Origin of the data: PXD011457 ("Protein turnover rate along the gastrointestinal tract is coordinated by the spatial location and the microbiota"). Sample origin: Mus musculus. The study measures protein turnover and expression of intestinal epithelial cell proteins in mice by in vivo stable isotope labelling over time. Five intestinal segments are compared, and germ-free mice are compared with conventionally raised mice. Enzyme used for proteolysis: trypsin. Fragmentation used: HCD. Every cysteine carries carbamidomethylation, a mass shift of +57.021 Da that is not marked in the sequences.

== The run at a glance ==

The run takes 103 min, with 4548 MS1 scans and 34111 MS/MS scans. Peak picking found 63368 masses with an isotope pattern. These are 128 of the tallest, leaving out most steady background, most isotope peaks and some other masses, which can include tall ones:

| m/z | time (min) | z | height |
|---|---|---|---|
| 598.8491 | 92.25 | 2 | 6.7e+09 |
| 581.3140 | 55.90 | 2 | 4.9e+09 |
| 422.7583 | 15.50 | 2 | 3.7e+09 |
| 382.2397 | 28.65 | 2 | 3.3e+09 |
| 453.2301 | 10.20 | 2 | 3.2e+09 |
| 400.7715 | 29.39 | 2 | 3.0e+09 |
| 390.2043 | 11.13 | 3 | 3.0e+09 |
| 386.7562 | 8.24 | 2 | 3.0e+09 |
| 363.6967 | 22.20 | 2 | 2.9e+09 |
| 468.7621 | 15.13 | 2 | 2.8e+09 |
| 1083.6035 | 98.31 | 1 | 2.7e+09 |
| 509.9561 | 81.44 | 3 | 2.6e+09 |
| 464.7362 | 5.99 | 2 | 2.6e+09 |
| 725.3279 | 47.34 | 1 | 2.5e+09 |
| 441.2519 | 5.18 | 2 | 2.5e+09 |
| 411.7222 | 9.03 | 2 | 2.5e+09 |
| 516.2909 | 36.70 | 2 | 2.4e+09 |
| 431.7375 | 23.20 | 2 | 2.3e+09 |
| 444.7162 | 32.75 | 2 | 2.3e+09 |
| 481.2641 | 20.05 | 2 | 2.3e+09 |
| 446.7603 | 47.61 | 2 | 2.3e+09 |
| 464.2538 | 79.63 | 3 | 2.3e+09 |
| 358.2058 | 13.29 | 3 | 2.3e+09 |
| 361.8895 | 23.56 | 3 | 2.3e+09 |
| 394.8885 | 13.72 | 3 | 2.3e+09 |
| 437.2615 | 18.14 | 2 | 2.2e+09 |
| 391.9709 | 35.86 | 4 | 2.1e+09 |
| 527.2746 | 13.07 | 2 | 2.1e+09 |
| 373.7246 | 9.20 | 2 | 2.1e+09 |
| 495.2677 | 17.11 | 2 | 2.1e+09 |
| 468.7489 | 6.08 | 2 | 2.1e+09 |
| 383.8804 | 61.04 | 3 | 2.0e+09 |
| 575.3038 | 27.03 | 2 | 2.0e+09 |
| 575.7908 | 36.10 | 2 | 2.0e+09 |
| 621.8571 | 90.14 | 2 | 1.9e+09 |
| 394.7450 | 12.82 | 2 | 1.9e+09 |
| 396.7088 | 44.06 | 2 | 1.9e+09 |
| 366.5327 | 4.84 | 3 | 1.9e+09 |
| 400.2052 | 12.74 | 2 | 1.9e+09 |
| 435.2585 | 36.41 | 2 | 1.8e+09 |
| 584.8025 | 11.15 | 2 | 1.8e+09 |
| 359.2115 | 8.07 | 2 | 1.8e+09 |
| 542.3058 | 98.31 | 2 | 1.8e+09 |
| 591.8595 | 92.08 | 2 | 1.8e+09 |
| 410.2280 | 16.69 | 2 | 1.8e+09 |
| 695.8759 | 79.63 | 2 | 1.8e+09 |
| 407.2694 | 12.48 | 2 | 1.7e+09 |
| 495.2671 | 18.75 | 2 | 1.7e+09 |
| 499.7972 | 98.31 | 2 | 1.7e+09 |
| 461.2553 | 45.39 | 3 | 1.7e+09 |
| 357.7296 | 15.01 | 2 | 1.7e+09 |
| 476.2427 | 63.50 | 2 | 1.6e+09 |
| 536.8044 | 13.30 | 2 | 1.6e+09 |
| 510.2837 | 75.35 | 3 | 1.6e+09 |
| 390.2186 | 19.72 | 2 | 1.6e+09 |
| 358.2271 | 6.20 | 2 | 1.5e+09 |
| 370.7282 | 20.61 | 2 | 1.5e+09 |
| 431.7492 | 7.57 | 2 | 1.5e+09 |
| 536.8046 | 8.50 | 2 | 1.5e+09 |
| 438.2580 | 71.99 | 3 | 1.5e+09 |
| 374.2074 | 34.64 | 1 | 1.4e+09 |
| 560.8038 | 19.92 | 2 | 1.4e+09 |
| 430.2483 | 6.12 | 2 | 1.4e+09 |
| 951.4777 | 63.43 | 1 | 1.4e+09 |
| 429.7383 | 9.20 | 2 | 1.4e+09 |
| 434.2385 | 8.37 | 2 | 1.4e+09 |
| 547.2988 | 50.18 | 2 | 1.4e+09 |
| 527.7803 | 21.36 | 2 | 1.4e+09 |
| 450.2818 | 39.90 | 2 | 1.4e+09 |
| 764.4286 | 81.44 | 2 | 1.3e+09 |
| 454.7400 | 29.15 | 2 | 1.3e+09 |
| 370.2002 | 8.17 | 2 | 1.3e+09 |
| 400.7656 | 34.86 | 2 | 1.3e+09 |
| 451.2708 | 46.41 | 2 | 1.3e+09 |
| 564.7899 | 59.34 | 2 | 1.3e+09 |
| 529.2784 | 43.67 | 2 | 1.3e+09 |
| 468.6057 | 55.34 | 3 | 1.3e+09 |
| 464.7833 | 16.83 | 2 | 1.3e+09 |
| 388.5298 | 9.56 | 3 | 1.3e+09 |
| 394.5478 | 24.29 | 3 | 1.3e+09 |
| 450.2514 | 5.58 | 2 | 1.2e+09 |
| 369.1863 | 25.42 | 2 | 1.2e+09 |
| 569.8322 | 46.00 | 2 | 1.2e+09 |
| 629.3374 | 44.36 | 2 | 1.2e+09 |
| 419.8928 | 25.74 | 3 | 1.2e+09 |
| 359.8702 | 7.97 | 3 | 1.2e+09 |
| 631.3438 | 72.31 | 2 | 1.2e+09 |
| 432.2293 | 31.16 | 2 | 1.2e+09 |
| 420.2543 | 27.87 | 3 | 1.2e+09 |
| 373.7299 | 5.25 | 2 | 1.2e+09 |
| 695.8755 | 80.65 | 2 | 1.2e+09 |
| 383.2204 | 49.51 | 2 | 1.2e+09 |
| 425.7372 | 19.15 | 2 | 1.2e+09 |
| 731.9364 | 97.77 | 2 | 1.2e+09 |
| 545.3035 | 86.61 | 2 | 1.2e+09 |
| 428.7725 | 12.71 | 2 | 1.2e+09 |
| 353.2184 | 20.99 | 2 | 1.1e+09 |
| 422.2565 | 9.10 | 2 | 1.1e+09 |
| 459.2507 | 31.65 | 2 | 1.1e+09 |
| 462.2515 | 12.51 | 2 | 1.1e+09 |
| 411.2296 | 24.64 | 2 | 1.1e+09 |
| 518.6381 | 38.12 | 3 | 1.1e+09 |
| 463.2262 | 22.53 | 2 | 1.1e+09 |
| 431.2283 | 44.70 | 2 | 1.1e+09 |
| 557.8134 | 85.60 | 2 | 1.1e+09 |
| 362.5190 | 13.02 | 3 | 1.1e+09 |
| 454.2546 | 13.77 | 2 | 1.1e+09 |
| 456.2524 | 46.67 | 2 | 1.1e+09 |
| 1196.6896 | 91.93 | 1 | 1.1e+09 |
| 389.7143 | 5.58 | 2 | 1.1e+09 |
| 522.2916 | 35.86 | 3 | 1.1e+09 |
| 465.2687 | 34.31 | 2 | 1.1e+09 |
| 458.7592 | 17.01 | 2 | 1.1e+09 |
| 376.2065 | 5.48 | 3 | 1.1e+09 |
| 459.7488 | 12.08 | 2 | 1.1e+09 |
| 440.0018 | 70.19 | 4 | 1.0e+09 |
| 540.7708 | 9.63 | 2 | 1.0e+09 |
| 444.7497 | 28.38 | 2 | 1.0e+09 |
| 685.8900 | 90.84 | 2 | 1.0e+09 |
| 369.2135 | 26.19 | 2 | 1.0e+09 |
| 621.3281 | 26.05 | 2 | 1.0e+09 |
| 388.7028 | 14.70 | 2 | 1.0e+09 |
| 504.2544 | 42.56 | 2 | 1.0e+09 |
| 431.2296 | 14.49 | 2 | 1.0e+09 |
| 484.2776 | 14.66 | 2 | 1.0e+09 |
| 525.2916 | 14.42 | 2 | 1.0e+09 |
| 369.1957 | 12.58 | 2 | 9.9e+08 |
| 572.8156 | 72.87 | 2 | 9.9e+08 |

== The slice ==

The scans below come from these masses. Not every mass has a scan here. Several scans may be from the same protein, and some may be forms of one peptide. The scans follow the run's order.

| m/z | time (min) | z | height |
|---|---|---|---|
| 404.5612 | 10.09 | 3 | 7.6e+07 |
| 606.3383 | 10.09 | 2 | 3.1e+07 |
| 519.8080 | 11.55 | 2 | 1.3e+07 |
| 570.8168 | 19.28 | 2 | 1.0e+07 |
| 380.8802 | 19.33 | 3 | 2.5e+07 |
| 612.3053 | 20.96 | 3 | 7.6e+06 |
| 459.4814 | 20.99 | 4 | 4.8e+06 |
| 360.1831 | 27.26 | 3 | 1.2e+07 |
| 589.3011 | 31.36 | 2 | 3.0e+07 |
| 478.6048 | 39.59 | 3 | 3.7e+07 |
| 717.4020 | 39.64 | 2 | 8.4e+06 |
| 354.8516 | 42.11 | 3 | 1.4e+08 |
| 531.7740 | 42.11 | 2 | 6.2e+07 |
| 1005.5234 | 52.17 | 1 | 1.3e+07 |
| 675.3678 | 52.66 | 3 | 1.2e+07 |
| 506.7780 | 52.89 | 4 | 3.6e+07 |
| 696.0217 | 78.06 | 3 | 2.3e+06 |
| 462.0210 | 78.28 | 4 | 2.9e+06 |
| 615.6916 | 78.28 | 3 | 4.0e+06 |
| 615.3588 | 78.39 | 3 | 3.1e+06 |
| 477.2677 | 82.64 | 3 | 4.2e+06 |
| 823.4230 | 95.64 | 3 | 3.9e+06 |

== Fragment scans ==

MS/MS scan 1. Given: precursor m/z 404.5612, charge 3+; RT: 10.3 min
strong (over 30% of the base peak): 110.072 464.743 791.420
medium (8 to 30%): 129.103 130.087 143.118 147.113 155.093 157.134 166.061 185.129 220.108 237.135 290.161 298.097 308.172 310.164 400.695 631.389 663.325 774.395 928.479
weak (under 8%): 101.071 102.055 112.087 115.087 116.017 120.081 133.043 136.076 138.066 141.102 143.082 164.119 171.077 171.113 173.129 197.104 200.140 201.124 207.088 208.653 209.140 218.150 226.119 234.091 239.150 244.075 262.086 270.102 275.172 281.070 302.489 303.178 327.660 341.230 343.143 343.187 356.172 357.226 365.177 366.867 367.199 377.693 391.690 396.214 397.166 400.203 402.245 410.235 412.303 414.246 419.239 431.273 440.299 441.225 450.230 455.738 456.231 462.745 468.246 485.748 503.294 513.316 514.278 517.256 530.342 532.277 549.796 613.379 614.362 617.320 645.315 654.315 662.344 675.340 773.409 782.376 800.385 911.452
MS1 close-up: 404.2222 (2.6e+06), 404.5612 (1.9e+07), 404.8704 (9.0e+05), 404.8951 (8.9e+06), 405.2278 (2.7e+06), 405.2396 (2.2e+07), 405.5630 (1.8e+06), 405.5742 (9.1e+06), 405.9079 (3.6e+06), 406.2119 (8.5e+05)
Leading candidate: IAVHCTVRGAK - secure, 99%
Protein: Large ribosomal subunit protein uL5 (Rpl11, Q9CXW4)
Fragment ions:
imm. H: 110.072
imm. R-NH3: 112.087
y1-H2O: 129.103
y1-NH3: 130.087
imm. C(cam): 133.043
int(AV-CO): 143.118
y1: 147.113
a2: 157.134
int(AV): 171.113
b2: 185.129
y2-H2O: 200.140
y2-NH3: 201.124
int(VH-CO): 209.140
y2: 218.150
int(CT-CO): 234.091
int(VH): 237.135
int(CT-H2O): 244.075
int(CT): 262.086
int(HC-CO): 270.102
y3: 275.172
int(HC): 298.097
int(AVH): 308.172
y8^3: 310.164
y9^3: 343.187
int(TVR): 357.226
y10^3: 366.867
y10^3 isotope: 367.199
y7^2: 396.214
int(VHC): 397.166
y4-NH3: 414.246
y4: 431.273
y8-H2O^2: 455.738
y8-NH3^2: 456.231
y8^2: 464.743
y5-NH3: 513.316
y9^2: 514.278
int(CTVR): 517.256
y5: 530.342
y10^2: 549.796
y6-H2O: 613.379
y6-NH3: 614.362
y6: 631.389
y7-H2O: 773.409
y7-NH3: 774.395
y7: 791.420
y8-NH3: 911.452
y8: 928.479

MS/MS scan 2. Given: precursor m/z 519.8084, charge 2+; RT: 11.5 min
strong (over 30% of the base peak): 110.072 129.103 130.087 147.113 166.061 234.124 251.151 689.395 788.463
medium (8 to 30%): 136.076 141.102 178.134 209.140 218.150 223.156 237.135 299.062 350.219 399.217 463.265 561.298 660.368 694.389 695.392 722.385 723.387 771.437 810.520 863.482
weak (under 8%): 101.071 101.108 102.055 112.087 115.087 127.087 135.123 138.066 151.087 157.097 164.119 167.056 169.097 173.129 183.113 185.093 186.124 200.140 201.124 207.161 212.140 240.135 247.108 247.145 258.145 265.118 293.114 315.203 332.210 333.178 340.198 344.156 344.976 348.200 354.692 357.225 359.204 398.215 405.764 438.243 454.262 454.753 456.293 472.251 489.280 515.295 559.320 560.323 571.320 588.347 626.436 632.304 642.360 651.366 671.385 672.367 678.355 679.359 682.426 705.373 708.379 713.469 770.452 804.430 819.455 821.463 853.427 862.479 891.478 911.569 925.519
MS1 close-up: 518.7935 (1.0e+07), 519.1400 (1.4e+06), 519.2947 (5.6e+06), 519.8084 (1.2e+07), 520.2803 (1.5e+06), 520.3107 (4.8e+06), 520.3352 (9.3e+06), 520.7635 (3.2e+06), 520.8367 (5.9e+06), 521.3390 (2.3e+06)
Leading candidate: LHVTVRDAK - secure, 99%
Protein: Protein kinase C alpha type (Prkca, P20444)
Fragment ions:
imm. K: 101.108
imm. H: 110.072
imm. R-NH3: 112.087
y1-H2O: 129.103
y1-NH3: 130.087
y1: 147.113
y2-H2O: 200.140
y2-NH3: 201.124
int(HV-CO): 209.140
y2: 218.150
a2: 223.156
int(HV): 237.135
b2: 251.151
b3-H2O: 332.210
y3: 333.178
b3: 350.219
int(TVR): 357.225
b8-NH3^2: 438.243
y8-H2O^2: 454.262
y8-NH3^2: 454.753
int(VTVR): 456.293
y8^2: 463.265
y4-NH3: 472.251
y4: 489.280
y5-NH3: 571.320
y5: 588.347
y6-H2O: 671.385
y6-NH3: 672.367
y6: 689.395
y7-H2O: 770.452
y7-NH3: 771.437
y7: 788.463
b7-NH3: 804.430
b7: 821.463
y8: 925.519
Likely interfering peptide: TTRVTYPAK [z=2] - y3 315.203, b3 359.204, b5 559.320, b6 722.385

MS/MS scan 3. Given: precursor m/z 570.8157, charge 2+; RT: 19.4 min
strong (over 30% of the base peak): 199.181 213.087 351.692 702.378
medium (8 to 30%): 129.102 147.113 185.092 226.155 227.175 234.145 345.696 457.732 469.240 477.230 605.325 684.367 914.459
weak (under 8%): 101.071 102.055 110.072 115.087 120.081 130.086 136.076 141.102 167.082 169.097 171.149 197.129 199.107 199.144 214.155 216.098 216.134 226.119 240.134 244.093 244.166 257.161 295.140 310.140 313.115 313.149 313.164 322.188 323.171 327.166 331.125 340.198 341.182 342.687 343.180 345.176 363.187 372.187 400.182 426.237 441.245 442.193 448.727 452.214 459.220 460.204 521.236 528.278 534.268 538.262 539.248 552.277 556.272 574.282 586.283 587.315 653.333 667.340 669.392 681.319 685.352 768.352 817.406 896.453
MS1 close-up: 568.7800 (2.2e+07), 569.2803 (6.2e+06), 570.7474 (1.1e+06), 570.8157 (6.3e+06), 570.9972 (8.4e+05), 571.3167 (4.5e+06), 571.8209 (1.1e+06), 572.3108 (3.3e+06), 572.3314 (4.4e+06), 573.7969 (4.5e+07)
Leading candidate: LIPDPKNESK - secure, 99%
Protein: Protein kinase C alpha type (Prkca, P20444)
Fragment ions:
imm. E: 102.055
y1-H2O: 129.102
y1-NH3: 130.086
y1: 147.113
int(PD-CO): 185.092
a2: 199.181
int(PD): 213.087
int(NE-CO): 216.098
y2-H2O: 216.134
int(PK): 226.155
b2: 227.175
y2: 234.145
int(NE): 244.093
int(PDP): 310.140
int(NES-H2O): 313.115
int(NES): 331.125
int(PKN): 340.198
int(DPK): 341.182
y6-H2O^2: 342.687
y6-NH3^2: 343.180
y3-H2O: 345.176
y6^2: 351.692
y3: 363.187
int(KNE): 372.187
y8-H2O^2: 448.727
y8^2: 457.732
y4-H2O: 459.220
y4-NH3: 460.204
int(PKNE): 469.240
y4: 477.230
int(PDPKN): 552.277
int(PKNES): 556.272
y5-H2O: 587.315
y5: 605.325
int(PDPKNE): 681.319
y6-H2O: 684.367
y6-NH3: 685.352
y6: 702.378
y7: 817.406
y8-H2O: 896.453
y8: 914.459

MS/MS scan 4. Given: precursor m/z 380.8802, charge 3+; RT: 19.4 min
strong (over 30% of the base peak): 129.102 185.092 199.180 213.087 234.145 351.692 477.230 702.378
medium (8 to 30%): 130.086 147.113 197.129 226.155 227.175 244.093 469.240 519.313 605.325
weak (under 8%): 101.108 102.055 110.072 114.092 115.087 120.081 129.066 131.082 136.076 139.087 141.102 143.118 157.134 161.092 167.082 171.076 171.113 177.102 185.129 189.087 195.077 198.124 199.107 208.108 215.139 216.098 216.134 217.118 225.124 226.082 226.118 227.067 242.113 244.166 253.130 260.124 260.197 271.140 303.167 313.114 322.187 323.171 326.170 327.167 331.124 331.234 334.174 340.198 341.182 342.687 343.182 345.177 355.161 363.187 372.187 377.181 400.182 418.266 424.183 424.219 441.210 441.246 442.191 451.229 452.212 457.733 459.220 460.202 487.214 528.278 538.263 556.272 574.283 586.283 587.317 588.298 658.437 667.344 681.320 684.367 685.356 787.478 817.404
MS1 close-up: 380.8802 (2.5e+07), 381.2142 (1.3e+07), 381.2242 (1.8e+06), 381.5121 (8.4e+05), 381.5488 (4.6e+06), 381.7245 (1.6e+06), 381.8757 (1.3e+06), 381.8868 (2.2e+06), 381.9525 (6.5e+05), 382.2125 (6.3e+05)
Same neutral mass as scan 3, in a different charge state and at about the same time. Shared peaks include scan 3's y2, y3, y4, y5, y6, y6^2, y7 and y8^2.
Leading candidate: LIPDPKNESK - secure, 99%
Protein: Protein kinase C alpha type (Prkca, P20444)
Fragment ions:
imm. K: 101.108
imm. E: 102.055
y1-H2O: 129.102
y1-NH3: 130.086
y1: 147.113
int(PD-CO): 185.092
a2: 199.180
int(PD): 213.087
int(NE-CO): 216.098
y2-H2O: 216.134
y2-NH3: 217.118
int(NE-H2O): 226.082
int(PK): 226.155
b2: 227.175
y2: 234.145
int(NE): 244.093
y5^2: 303.167
int(NES-H2O): 313.114
int(IPD): 326.170
int(NES): 331.124
int(PKN): 340.198
int(DPK): 341.182
y6-H2O^2: 342.687
y6-NH3^2: 343.182
y3-H2O: 345.177
y6^2: 351.692
y3: 363.187
int(KNE): 372.187
y8^2: 457.733
y4-H2O: 459.220
y4-NH3: 460.202
int(PKNE): 469.240
y4: 477.230
int(PKNES): 556.272
y5-H2O: 587.317
y5-NH3: 588.298
y5: 605.325
int(PDPKNE): 681.320
y6-H2O: 684.367
y6-NH3: 685.356
y6: 702.378
y7: 817.404

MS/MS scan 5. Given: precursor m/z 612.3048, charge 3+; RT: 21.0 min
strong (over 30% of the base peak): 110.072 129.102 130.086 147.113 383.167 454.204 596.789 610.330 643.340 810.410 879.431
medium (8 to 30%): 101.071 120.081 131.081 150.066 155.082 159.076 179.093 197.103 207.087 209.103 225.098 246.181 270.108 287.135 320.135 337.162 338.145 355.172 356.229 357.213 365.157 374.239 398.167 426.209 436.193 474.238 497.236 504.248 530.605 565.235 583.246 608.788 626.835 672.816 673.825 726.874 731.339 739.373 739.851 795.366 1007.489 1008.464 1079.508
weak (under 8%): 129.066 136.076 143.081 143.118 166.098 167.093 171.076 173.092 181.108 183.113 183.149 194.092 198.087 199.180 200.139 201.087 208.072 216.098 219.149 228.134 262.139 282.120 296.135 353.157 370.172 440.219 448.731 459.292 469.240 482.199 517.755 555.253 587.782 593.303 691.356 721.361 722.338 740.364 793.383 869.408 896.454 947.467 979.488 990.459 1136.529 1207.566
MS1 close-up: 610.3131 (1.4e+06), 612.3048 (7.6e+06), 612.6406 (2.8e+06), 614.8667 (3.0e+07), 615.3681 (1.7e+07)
Leading candidate: TGSHAEPLARGDPGDQVK - secure, 99%
Protein: Constitutive coactivator of PPAR-gamma-like protein 1 (FAM120A, Q6A0A9)
Fragment ions:
imm. Q: 101.071
imm. H: 110.072
y1-H2O: 129.102
y1-NH3: 130.086
a2: 131.081
y1: 147.113
int(PG): 155.082
b2: 159.076
int(AE-CO): 173.092
int(HA-CO): 181.108
int(SH-CO): 197.103
int(QV-CO): 200.139
int(AE): 201.087
int(SH-H2O): 207.087
int(HA): 209.103
int(SH): 225.098
int(QV): 228.134
y2: 246.181
int(GDP): 270.108
int(GSH): 282.120
int(SHA): 296.135
int(HAE-H2O): 320.135
int(HAE): 338.145
int(GSHA): 353.157
a4: 355.172
y3-H2O: 356.229
y3-NH3: 357.213
b4-H2O: 365.157
y3: 374.239
b4: 383.167
int(PGDQ): 398.167
a5: 426.209
b5-H2O: 436.193
b5: 454.204
int(PGDQV): 497.236
y15^3: 530.605
a6: 555.253
b6-H2O: 565.235
b6: 583.246
b12-H2O^2: 587.782
b12^2: 596.789
int(PLARGD): 610.330
y12^2: 626.835
y6: 643.340
b14^2: 673.825
y13^2: 691.356
b15-H2O^2: 722.338
y14^2: 726.874
b15^2: 731.339
y7-H2O: 740.364
b8: 793.383
b16^2: 795.366

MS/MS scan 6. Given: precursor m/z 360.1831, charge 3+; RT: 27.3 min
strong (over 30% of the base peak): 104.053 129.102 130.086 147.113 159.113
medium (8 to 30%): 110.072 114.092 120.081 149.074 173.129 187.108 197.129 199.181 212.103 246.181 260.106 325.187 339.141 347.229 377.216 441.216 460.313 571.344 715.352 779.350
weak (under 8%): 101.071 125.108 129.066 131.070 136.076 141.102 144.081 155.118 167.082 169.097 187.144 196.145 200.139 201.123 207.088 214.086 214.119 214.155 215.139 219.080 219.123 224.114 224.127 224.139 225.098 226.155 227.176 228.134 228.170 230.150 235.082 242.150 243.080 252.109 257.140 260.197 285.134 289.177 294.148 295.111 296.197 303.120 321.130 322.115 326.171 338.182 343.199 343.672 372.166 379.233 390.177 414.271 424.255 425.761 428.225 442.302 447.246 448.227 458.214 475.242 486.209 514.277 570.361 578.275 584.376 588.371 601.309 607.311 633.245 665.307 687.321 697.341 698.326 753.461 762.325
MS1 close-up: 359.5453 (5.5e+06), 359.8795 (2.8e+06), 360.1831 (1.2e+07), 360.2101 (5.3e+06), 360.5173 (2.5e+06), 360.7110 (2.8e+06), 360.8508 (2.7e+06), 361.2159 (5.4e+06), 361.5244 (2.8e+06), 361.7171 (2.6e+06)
Leading candidate: LSVNSHFM[Oxidation]K - secure, 99%
Protein: Acyl carrier protein, mitochondrial (Ndufab1, Q9CR21)
Fragment ions:
imm. M: 104.053
imm. H: 110.072
imm. F: 120.081
y1-H2O: 129.102
y1-NH3: 130.086
y1: 147.113
a2: 173.129
b2: 201.123
y2-CH4SO: 230.150
y2: 294.148
int(NSH-H2O): 321.130
int(NSH): 339.141
int(SHF): 372.166
y3-CH4SO: 377.216
y6^2: 390.177
y3: 441.216
int(NSHF): 486.209
y4-CH4SO: 514.277
y4: 578.275
y5-CH4SO: 601.309
y5: 665.307
y6-CH4SO: 715.352
y6-NH3: 762.325
y6: 779.350

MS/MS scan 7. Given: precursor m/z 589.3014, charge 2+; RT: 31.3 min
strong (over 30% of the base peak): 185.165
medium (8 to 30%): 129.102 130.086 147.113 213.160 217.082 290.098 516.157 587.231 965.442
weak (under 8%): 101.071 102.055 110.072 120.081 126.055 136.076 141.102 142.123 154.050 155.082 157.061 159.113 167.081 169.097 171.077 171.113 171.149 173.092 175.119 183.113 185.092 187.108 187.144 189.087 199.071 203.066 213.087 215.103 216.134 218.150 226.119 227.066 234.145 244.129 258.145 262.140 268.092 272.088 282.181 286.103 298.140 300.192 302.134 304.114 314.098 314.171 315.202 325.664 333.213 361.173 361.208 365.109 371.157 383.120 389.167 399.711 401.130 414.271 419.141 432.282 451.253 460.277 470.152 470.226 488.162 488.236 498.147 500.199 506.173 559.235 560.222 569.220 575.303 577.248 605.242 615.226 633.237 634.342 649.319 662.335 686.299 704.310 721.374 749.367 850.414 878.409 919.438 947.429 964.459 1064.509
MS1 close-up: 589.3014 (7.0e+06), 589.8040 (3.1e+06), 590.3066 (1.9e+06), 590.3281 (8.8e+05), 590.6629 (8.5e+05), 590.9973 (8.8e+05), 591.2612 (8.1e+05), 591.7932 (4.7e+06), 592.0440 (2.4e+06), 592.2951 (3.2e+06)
Leading candidate: no peptide assigned

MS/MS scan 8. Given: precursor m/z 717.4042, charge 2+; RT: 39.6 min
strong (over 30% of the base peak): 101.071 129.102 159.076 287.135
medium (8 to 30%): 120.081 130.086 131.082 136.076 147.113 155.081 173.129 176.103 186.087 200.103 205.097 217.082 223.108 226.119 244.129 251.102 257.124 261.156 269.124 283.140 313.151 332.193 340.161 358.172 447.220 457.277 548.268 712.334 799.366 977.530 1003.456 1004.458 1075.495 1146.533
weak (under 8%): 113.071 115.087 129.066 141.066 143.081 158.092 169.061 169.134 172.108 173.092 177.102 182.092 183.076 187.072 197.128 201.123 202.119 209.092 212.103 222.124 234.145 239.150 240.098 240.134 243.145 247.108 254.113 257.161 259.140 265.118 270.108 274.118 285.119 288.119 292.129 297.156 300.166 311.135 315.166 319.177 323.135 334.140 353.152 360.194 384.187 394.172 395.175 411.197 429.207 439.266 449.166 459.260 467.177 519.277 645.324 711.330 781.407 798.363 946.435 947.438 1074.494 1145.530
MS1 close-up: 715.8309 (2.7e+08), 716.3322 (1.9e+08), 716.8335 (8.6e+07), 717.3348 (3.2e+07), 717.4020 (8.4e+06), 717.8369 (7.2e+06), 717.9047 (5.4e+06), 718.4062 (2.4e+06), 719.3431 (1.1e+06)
Leading candidate: TVKQPVYVADVSK - probable, 90%
Protein: NADH dehydrogenase [ubiquinone] 1 alpha subcomplex subunit 9, mitochondrial (Ndufa9, Q9DC69)
Fragment ions:
imm. Q: 101.071
y1-H2O: 129.102
y1-NH3: 130.086
imm. Y: 136.076
y1: 147.113
a2: 173.129
b2: 201.123
y2: 234.145
b4-H2O: 439.266
b4: 457.277
y5: 519.277
y7: 781.407
y9: 977.530
Likely interfering peptide: TGQAAGFSYTDANK [z=2] - b2 159.076, y2 261.156, b3 287.135, y3 332.193, b4 358.172, b5 429.207, y4 447.220, y5 548.268, y6 711.330, y7 798.363

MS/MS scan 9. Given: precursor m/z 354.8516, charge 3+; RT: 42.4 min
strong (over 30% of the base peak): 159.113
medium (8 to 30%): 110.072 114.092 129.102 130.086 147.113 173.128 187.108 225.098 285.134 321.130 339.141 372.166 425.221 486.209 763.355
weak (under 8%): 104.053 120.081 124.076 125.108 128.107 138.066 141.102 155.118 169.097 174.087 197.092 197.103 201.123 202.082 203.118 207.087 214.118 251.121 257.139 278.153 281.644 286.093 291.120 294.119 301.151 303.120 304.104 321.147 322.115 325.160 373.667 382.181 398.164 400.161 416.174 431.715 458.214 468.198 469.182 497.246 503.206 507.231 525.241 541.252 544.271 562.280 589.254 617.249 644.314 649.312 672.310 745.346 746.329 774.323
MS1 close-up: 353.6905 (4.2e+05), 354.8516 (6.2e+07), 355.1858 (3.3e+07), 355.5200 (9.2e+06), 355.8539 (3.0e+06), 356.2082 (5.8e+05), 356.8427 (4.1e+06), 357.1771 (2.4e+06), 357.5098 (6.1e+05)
Compared with scan 6, the neutral mass is about 15.99 Da lighter. Shared peaks include scan 6's b2 and y1. Shifted by that mass: scan 6's y2 to 278.153, y3 to 425.221, y4 to 562.280, y5 to 649.312, y6 to 763.355.
Leading candidate: LSVNSHFMK - secure, 99%
Protein: Acyl carrier protein, mitochondrial (Ndufab1, Q9CR21)
Fragment ions:
imm. M: 104.053
imm. H: 110.072
imm. F: 120.081
y1-H2O: 129.102
y1-NH3: 130.086
y1: 147.113
a2: 173.128
b2: 201.123
y2: 278.153
y4^2: 281.644
int(SVN): 301.151
int(NSH-H2O): 321.130
y5^2: 325.160
int(NSH): 339.141
int(SHF): 372.166
y6-NH3^2: 373.667
y6^2: 382.181
int(HFM): 416.174
y3: 425.221
y7^2: 431.715
int(NSHF): 486.209
int(SHFM): 503.206
y4-H2O: 544.271
y4: 562.280
y5: 649.312
y6-H2O: 745.346
y6-NH3: 746.329
y6: 763.355

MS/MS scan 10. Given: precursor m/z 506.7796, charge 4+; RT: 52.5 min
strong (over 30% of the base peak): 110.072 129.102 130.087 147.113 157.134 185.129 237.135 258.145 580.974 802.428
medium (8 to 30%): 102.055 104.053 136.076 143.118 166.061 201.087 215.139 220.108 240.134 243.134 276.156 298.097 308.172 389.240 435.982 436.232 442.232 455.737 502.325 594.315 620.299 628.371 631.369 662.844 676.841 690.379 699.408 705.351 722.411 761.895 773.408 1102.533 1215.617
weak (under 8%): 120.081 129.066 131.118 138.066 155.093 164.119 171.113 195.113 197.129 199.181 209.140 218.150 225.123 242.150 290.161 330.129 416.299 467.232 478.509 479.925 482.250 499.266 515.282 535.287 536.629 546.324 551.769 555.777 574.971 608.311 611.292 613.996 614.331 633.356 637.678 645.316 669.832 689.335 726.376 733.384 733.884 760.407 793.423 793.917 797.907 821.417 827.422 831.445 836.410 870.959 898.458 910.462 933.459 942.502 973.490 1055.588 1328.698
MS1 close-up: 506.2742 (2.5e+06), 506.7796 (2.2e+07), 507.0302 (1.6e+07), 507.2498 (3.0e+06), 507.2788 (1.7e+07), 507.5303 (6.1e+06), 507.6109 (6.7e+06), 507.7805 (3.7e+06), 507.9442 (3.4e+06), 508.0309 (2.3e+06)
Against scan 1, the neutral mass is about 812.43 Da heavier. Shared peaks include scan 1's b2 and y1. Shifted by that mass, divided by the ion's charge: scan 1's y7^2 to 802.428 (y14^2 here), y8^2 to 870.959 (y15^2 here), y8^3 to 580.974 (y15^3 here), y9^3 to 613.996 (y16^3 here), y10^3 to 637.678 (y17^3 here).
Leading candidate: IAVHCTVRGAKAEEILEK - secure, 99%
Protein: Large ribosomal subunit protein uL5 (Rpl11, Q9CXW4)
Fragment ions:
imm. E: 102.055
imm. H: 110.072
int(GA): 129.066
y1-H2O: 129.102
y1-NH3: 130.087
int(AV-CO): 143.118
y1: 147.113
a2: 157.134
int(AV): 171.113
b2: 185.129
int(AE): 201.087
int(VH-CO): 209.140
int(EI-CO): 215.139
int(EI-H2O): 225.123
int(VH): 237.135
int(EI): 243.134
y2-H2O: 258.145
y2: 276.156
int(HC): 298.097
int(AVH): 308.172
int(AEE): 330.129
y3: 389.240
y15^4: 435.982
y15^4 isotope: 436.232
y17^4: 478.509
y4: 502.325
y14^3: 535.287
y15^3: 580.974
y16^3: 613.996
y16^3 isotope: 614.331
y5: 631.369
y17^3: 637.678
y13^2: 722.411
y6: 760.407
b14^2: 761.895
y14-H2O^2: 793.423
y14-NH3^2: 793.917
y14^2: 802.428
y7: 831.445
y15^2: 870.959
Likely interfering peptide: KSEIGIAMGSGTAVAK [z=3] - y2 218.150, b5 515.282, y6 546.324, b6 628.371, y7 633.356, y8 690.379, b7 699.408, y9 821.417

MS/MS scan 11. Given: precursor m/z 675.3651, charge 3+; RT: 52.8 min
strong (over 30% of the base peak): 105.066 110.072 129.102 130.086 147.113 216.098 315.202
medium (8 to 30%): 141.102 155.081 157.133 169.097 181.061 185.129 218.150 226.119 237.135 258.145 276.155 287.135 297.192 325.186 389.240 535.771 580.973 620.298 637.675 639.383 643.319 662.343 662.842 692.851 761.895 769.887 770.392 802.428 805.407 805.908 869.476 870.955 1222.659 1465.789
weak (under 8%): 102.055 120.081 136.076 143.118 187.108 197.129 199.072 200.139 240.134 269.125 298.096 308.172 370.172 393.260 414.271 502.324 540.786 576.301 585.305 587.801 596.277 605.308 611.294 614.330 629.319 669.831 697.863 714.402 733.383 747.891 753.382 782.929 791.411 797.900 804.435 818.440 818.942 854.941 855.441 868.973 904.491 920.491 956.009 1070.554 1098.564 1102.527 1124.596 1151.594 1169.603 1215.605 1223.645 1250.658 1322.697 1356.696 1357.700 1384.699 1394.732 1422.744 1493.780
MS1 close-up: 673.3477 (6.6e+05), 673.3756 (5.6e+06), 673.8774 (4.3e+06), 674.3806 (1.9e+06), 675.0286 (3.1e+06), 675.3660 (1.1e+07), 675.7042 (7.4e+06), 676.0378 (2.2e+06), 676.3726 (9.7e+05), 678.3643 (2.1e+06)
The same neutral mass as scan 10, in a different charge state and at about the same time. Recurring here: scan 10's y1, y2, y3, y4, y14^2, y15^2, y15^3 and y17^3.
Leading candidate: IAVHCTVRGAKAEEILEK - probable, 90%
Protein: Large ribosomal subunit protein uL5 (Rpl11, Q9CXW4)
Fragment ions:
imm. E: 102.055
imm. H: 110.072
y1-H2O: 129.102
y1-NH3: 130.086
y1: 147.113
a2: 157.133
b2: 185.129
y2-H2O: 258.145
y2: 276.155
int(AVH): 308.172
y3: 389.240
y4: 502.324
y15^3: 580.973
y17^3: 637.675
b14-NH3^2: 753.382
b14^2: 761.895
y14^2: 802.428
b15^2: 818.440
b15^2 isotope: 818.942
y15^2: 870.955
y16^2: 920.491
y17^2: 956.009
Likely interfering peptide: SQATAHELRYQVPGAVPAK [z=3] - b2 216.098, y2 218.150, b3 287.135, y3 315.202, y4 414.271, b6 596.277, y7 639.383, b12 1384.699

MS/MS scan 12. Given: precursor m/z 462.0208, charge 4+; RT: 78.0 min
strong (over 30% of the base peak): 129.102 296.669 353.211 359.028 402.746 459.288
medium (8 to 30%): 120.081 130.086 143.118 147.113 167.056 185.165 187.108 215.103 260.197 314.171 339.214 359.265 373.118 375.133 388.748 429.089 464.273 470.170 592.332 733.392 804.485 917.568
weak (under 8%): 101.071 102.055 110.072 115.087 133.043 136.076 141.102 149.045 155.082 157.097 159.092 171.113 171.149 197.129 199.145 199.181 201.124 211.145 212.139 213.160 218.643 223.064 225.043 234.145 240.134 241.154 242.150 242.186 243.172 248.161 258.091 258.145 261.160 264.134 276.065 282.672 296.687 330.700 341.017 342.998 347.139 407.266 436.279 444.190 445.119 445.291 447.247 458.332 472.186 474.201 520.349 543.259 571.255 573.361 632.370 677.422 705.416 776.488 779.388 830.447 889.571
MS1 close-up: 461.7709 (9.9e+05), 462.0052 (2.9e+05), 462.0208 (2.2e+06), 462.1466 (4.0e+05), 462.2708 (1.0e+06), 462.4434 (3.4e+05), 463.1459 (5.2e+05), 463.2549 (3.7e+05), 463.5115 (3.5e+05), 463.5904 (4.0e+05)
Leading candidate: VRAHQLVLPPCDVVIK picked at isotope +1 - secure, 99%
Protein: Constitutive coactivator of PPAR-gamma-like protein 1 (FAM120A, Q6A0A9) (or a close relative)
Fragment ions:
imm. Q: 101.071
imm. H: 110.072
b2-NH3^2: 120.081
y1-H2O: 129.102
y1-NH3: 130.086
imm. C(cam): 133.043
y1: 147.113
int(VV-CO): 171.149
int(LV-CO): 185.165
int(DV-CO): 187.108
int(VV): 199.145
int(LP): 211.145
int(LV): 213.160
int(DV): 215.103
int(QL): 242.150
y2-H2O: 242.186
y2-NH3: 243.172
int(PC): 258.091
y2: 260.197
int(CD): 276.065
b5^2: 296.669
int(DVV): 314.171
b6^2: 353.211
y3: 359.265
int(PCD): 373.118
int(CDV): 375.133
b7^2: 402.746
int(VLPP): 407.266
a4: 436.279
b4-NH3: 447.247
y4: 458.332
b8^2: 459.288
b4: 464.273
int(PPCD): 470.170
int(PCDV): 472.186
int(CDVV): 474.201
int(PCDVV): 571.255
y5: 573.361
b5: 592.332
a6: 677.422
b6: 705.416
y6: 733.392
a7: 776.488
b7: 804.485
y7: 830.447
a8: 889.571
b8: 917.568

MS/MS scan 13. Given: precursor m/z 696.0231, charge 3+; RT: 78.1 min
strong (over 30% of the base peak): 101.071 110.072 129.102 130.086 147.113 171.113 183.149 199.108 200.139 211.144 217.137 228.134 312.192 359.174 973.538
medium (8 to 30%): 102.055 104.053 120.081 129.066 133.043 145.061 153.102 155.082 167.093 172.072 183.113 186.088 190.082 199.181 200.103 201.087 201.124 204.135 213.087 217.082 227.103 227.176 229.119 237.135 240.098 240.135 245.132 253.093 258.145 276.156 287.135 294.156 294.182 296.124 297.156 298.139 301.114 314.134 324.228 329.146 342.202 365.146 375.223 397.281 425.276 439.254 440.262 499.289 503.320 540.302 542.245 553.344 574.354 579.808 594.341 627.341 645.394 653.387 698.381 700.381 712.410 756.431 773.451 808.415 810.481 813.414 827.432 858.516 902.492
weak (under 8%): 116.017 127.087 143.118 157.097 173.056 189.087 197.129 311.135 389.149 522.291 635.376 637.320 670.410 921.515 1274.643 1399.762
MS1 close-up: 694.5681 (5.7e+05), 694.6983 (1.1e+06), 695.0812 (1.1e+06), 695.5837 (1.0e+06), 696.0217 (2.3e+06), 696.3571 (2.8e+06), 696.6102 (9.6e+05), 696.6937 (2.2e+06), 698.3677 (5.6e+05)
Leading candidate: TPLIDLCDGQAEQAAKVEK - secure, 99%
Protein: Constitutive coactivator of PPAR-gamma-like protein 1 (FAM120A, Q6A0A9)
Fragment ions:
imm. Q: 101.071
imm. E: 102.055
y1-H2O: 129.102
y1-NH3: 130.086
imm. C(cam): 133.043
y1: 147.113
a2: 171.113
b2: 199.108
y2-H2O: 258.145
y2: 276.156
b3-H2O: 294.182
int(DGQ): 301.114
int(QAE-H2O): 311.135
b3: 312.192
int(PLI): 324.228
int(QAE): 329.146
int(LID): 342.202
y3: 375.223
int(DLC): 389.149
a4: 397.281
b4: 425.276
int(PLID): 439.254
y4: 503.320
b5-H2O: 522.291
b5: 540.302
y5: 574.354
y11^2: 579.808
b6-H2O: 635.376
y12^2: 637.320
y6: 645.394
b6: 653.387
y7-NH3: 756.431
y7: 773.451
b7: 813.414
y8: 902.492
y9: 973.538

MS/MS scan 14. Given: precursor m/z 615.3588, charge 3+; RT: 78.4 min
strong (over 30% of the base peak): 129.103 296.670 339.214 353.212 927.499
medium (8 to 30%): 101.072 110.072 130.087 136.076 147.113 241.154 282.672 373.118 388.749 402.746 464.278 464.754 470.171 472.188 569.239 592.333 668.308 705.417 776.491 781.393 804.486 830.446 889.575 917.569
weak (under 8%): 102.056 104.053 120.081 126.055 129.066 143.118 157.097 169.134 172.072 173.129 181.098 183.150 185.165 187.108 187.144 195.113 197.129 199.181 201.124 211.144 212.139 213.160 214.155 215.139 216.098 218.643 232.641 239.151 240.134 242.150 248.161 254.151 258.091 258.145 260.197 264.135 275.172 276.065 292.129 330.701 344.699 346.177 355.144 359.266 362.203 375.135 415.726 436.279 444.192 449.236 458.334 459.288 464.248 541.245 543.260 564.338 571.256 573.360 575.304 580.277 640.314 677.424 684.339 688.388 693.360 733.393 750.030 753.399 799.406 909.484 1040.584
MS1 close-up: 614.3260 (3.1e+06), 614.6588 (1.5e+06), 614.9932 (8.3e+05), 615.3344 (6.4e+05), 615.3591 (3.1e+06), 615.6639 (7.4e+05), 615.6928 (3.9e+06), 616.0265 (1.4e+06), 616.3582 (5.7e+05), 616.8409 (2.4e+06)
Leading candidate: VRAHQLVLPPCDVVIK - secure, 99%
Protein: Constitutive coactivator of PPAR-gamma-like protein 1 (FAM120A, Q6A0A9) (or a close relative)
Fragment ions:
imm. Q: 101.072
imm. H: 110.072
y1-H2O: 129.103
y1-NH3: 130.087
y1: 147.113
int(LP-CO): 183.150
int(LV-CO): 185.165
int(PP): 195.113
int(LP): 211.144
int(LV): 213.160
int(QL-CO): 214.155
b4^2: 232.641
b2-NH3: 239.151
int(QL): 242.150
int(PC): 258.091
y2: 260.197
int(CD): 276.065
b5^2: 296.670
b6-NH3^2: 344.699
b6^2: 353.212
int(PPC): 355.144
y3: 359.266
int(PCD): 373.118
int(CDV): 375.135
b7^2: 402.746
y7^2: 415.726
a4: 436.279
y4: 458.334
b8^2: 459.288
b4: 464.278
int(PPCD): 470.171
int(PCDV): 472.188
a5: 564.338
int(PPCDV): 569.239
int(PCDVV): 571.256
y5: 573.360
b5-NH3: 575.304
b5: 592.333
int(PPCDVV): 668.308
a6: 677.424
int(PCDVVI): 684.339
b6-NH3: 688.388
b6: 705.417
y6: 733.393
a7: 776.491
b7: 804.486
y7: 830.446
a8: 889.575
y8-H2O: 909.484
b8: 917.569
y8: 927.499
y9: 1040.584

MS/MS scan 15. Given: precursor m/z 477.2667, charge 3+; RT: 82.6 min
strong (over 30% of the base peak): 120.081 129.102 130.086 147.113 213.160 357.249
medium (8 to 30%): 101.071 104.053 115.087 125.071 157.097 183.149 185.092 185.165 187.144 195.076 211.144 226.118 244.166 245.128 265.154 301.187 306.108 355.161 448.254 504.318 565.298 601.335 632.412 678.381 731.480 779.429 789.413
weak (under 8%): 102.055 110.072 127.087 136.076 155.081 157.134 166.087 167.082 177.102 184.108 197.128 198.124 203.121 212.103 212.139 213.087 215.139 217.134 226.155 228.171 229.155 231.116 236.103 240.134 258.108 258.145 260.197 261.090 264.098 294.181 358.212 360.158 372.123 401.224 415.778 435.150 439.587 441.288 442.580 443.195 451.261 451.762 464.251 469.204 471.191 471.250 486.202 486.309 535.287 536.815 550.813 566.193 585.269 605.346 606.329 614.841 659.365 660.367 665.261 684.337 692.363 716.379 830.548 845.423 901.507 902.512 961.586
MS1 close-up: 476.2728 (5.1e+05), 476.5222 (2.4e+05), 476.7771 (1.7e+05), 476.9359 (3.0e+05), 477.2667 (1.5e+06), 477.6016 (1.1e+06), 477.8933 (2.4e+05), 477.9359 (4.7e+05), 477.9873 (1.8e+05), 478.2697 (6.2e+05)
Leading candidate: NPQEMVVKFPIK - secure, 99%
Protein: Activating signal cointegrator 1 (Trip4, Q9QXN3)
Fragment ions:
imm. Q: 101.071
imm. E: 102.055
imm. M: 104.053
imm. F: 120.081
y1-H2O: 129.102
y1-NH3: 130.086
y1: 147.113
a2: 184.108
b2-NH3: 195.076
b2: 212.103
y2: 260.197
int(PQE): 355.161
y3: 357.249
int(FPI): 358.212
int(EMV): 360.158
y7^2: 415.778
b4: 469.204
int(PQEM): 486.202
y4-H2O: 486.309
y4: 504.318
y9-H2O^2: 536.815
int(PQEMV): 585.269
y10-NH3^2: 601.335
y5: 632.412
int(PQEMVV): 684.337
y6: 731.480
y7: 830.548
y8: 961.586

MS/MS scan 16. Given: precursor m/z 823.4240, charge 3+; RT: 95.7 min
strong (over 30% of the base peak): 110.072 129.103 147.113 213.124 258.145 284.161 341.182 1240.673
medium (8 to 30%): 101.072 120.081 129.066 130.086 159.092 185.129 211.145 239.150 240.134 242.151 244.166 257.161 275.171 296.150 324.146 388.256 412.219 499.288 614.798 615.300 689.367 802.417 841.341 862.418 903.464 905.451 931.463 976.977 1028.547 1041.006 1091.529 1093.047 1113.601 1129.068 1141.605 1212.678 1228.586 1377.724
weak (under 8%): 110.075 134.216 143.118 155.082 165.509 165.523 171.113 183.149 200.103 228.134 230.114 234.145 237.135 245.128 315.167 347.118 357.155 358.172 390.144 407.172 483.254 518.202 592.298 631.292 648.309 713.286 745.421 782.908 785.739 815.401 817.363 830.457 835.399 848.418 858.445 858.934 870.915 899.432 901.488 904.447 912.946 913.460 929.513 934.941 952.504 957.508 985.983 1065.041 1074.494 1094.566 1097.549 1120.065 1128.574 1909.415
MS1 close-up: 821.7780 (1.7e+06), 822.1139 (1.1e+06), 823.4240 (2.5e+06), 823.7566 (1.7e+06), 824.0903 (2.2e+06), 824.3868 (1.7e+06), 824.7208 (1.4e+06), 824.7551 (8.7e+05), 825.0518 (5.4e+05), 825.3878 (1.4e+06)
Leading candidate: [Acetyl]-AVAGAAYREPLVHWCTQQLQK - secure, 99%
Protein: Activating signal cointegrator 1 (Trip4, Q9QXN3)
Fragment ions:
imm. Q: 101.072
imm. H: 110.072
int(AG): 129.066
y1-H2O: 129.103
y1-NH3: 130.086
int(VA-CO): 143.118
y1: 147.113
imm. W: 159.092
int(VA): 171.113
int(PL-CO): 183.149
a2: 185.129
int(AGA): 200.103
int(PL): 211.145
b2: 213.124
int(VAG): 228.134
int(TQ): 230.114
int(VH): 237.135
int(QL): 242.151
y2-H2O: 257.161
y2-NH3: 258.145
y2: 275.171
b3: 284.161
int(HW-CO): 296.150
int(HW): 324.146
b4: 341.182
int(WC): 347.118
int(TQQ): 358.172
y3: 388.256
int(CTQ): 390.144
b5: 412.219
b6: 483.254
y4-NH3: 499.288
int(CTQQ): 518.202
y9^2: 614.798
y9^2 isotope: 615.300
b13^2: 689.367
y6: 745.421
y20^3: 785.739
b8: 802.417
b15^2: 862.418
y14-NH3^2: 903.464
y7: 905.451
b16^2: 912.946
b9-H2O: 913.460
b9: 931.463
b17^2: 976.977
b18^2: 1041.006
y8-NH3: 1074.494
y8: 1091.529
y18^2: 1093.047
b19^2: 1097.549
a11: 1113.601
y19-NH3^2: 1120.065
y19^2: 1128.574
b11: 1141.605
a12: 1212.678
y9: 1228.586
b12: 1240.673
b13: 1377.724

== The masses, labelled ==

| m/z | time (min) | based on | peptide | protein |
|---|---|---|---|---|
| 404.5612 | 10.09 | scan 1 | IAVHCTVRGAK | Rpl11 |
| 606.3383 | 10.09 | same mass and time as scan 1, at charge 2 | IAVHCTVRGAK | Rpl11 |
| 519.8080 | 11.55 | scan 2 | LHVTVRDAK | Prkca |
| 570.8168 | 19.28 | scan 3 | LIPDPKNESK | Prkca |
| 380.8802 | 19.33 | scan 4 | LIPDPKNESK | Prkca |
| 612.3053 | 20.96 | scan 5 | TGSHAEPLARGDPGDQVK | FAM120A |
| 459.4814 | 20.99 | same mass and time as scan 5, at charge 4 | TGSHAEPLARGDPGDQVK | FAM120A |
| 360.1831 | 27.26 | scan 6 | LSVNSHFM[Oxidation]K | Ndufab1 |
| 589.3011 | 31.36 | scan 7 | unknown | - |
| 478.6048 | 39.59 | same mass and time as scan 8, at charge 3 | TVKQPVYVADVSK | Ndufa9 |
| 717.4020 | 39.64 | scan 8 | TVKQPVYVADVSK | Ndufa9 |
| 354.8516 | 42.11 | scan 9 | LSVNSHFMK | Ndufab1 |
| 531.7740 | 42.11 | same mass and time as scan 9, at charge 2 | LSVNSHFMK | Ndufab1 |
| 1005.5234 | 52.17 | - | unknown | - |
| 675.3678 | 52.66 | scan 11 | IAVHCTVRGAKAEEILEK | Rpl11 |
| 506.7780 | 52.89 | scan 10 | IAVHCTVRGAKAEEILEK | Rpl11 |
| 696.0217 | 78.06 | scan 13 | TPLIDLCDGQAEQAAKVEK | FAM120A |
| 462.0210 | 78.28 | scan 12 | VRAHQLVLPPCDVVIK picked at isotope +1 | FAM120A (or a close relative) |
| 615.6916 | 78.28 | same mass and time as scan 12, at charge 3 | VRAHQLVLPPCDVVIK picked at isotope +1 | FAM120A (or a close relative) |
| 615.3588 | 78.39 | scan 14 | VRAHQLVLPPCDVVIK | FAM120A (or a close relative) |
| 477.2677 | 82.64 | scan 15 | NPQEMVVKFPIK | Trip4 |
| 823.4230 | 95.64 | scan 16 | [Acetyl]-AVAGAAYREPLVHWCTQQLQK | Trip4 |

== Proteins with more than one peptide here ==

- Scans 1, 10 and 11: 2 peptides of Large ribosomal subunit protein uL5 (Rpl11, Q9CXW4). These scans cover residues 68-85 of its 178 residues.
- Scans 2, 3 and 4: 2 peptides of Protein kinase C alpha type (Prkca, P20444). These scans cover residues 173-181 and 200-209 of its 672 residues.
- Scans 5, 12, 13 and 14: 3 peptides of Constitutive coactivator of PPAR-gamma-like protein 1 (FAM120A, Q6A0A9). These scans cover residues 269-284, 483-500 and 817-835 of its 1112 residues. 1 of the peptides could also come from a close relative.
- Scans 15 and 16: 2 peptides of Activating signal cointegrator 1 (Trip4, Q9QXN3). These scans cover residues 2-22 and 543-554 of its 581 residues.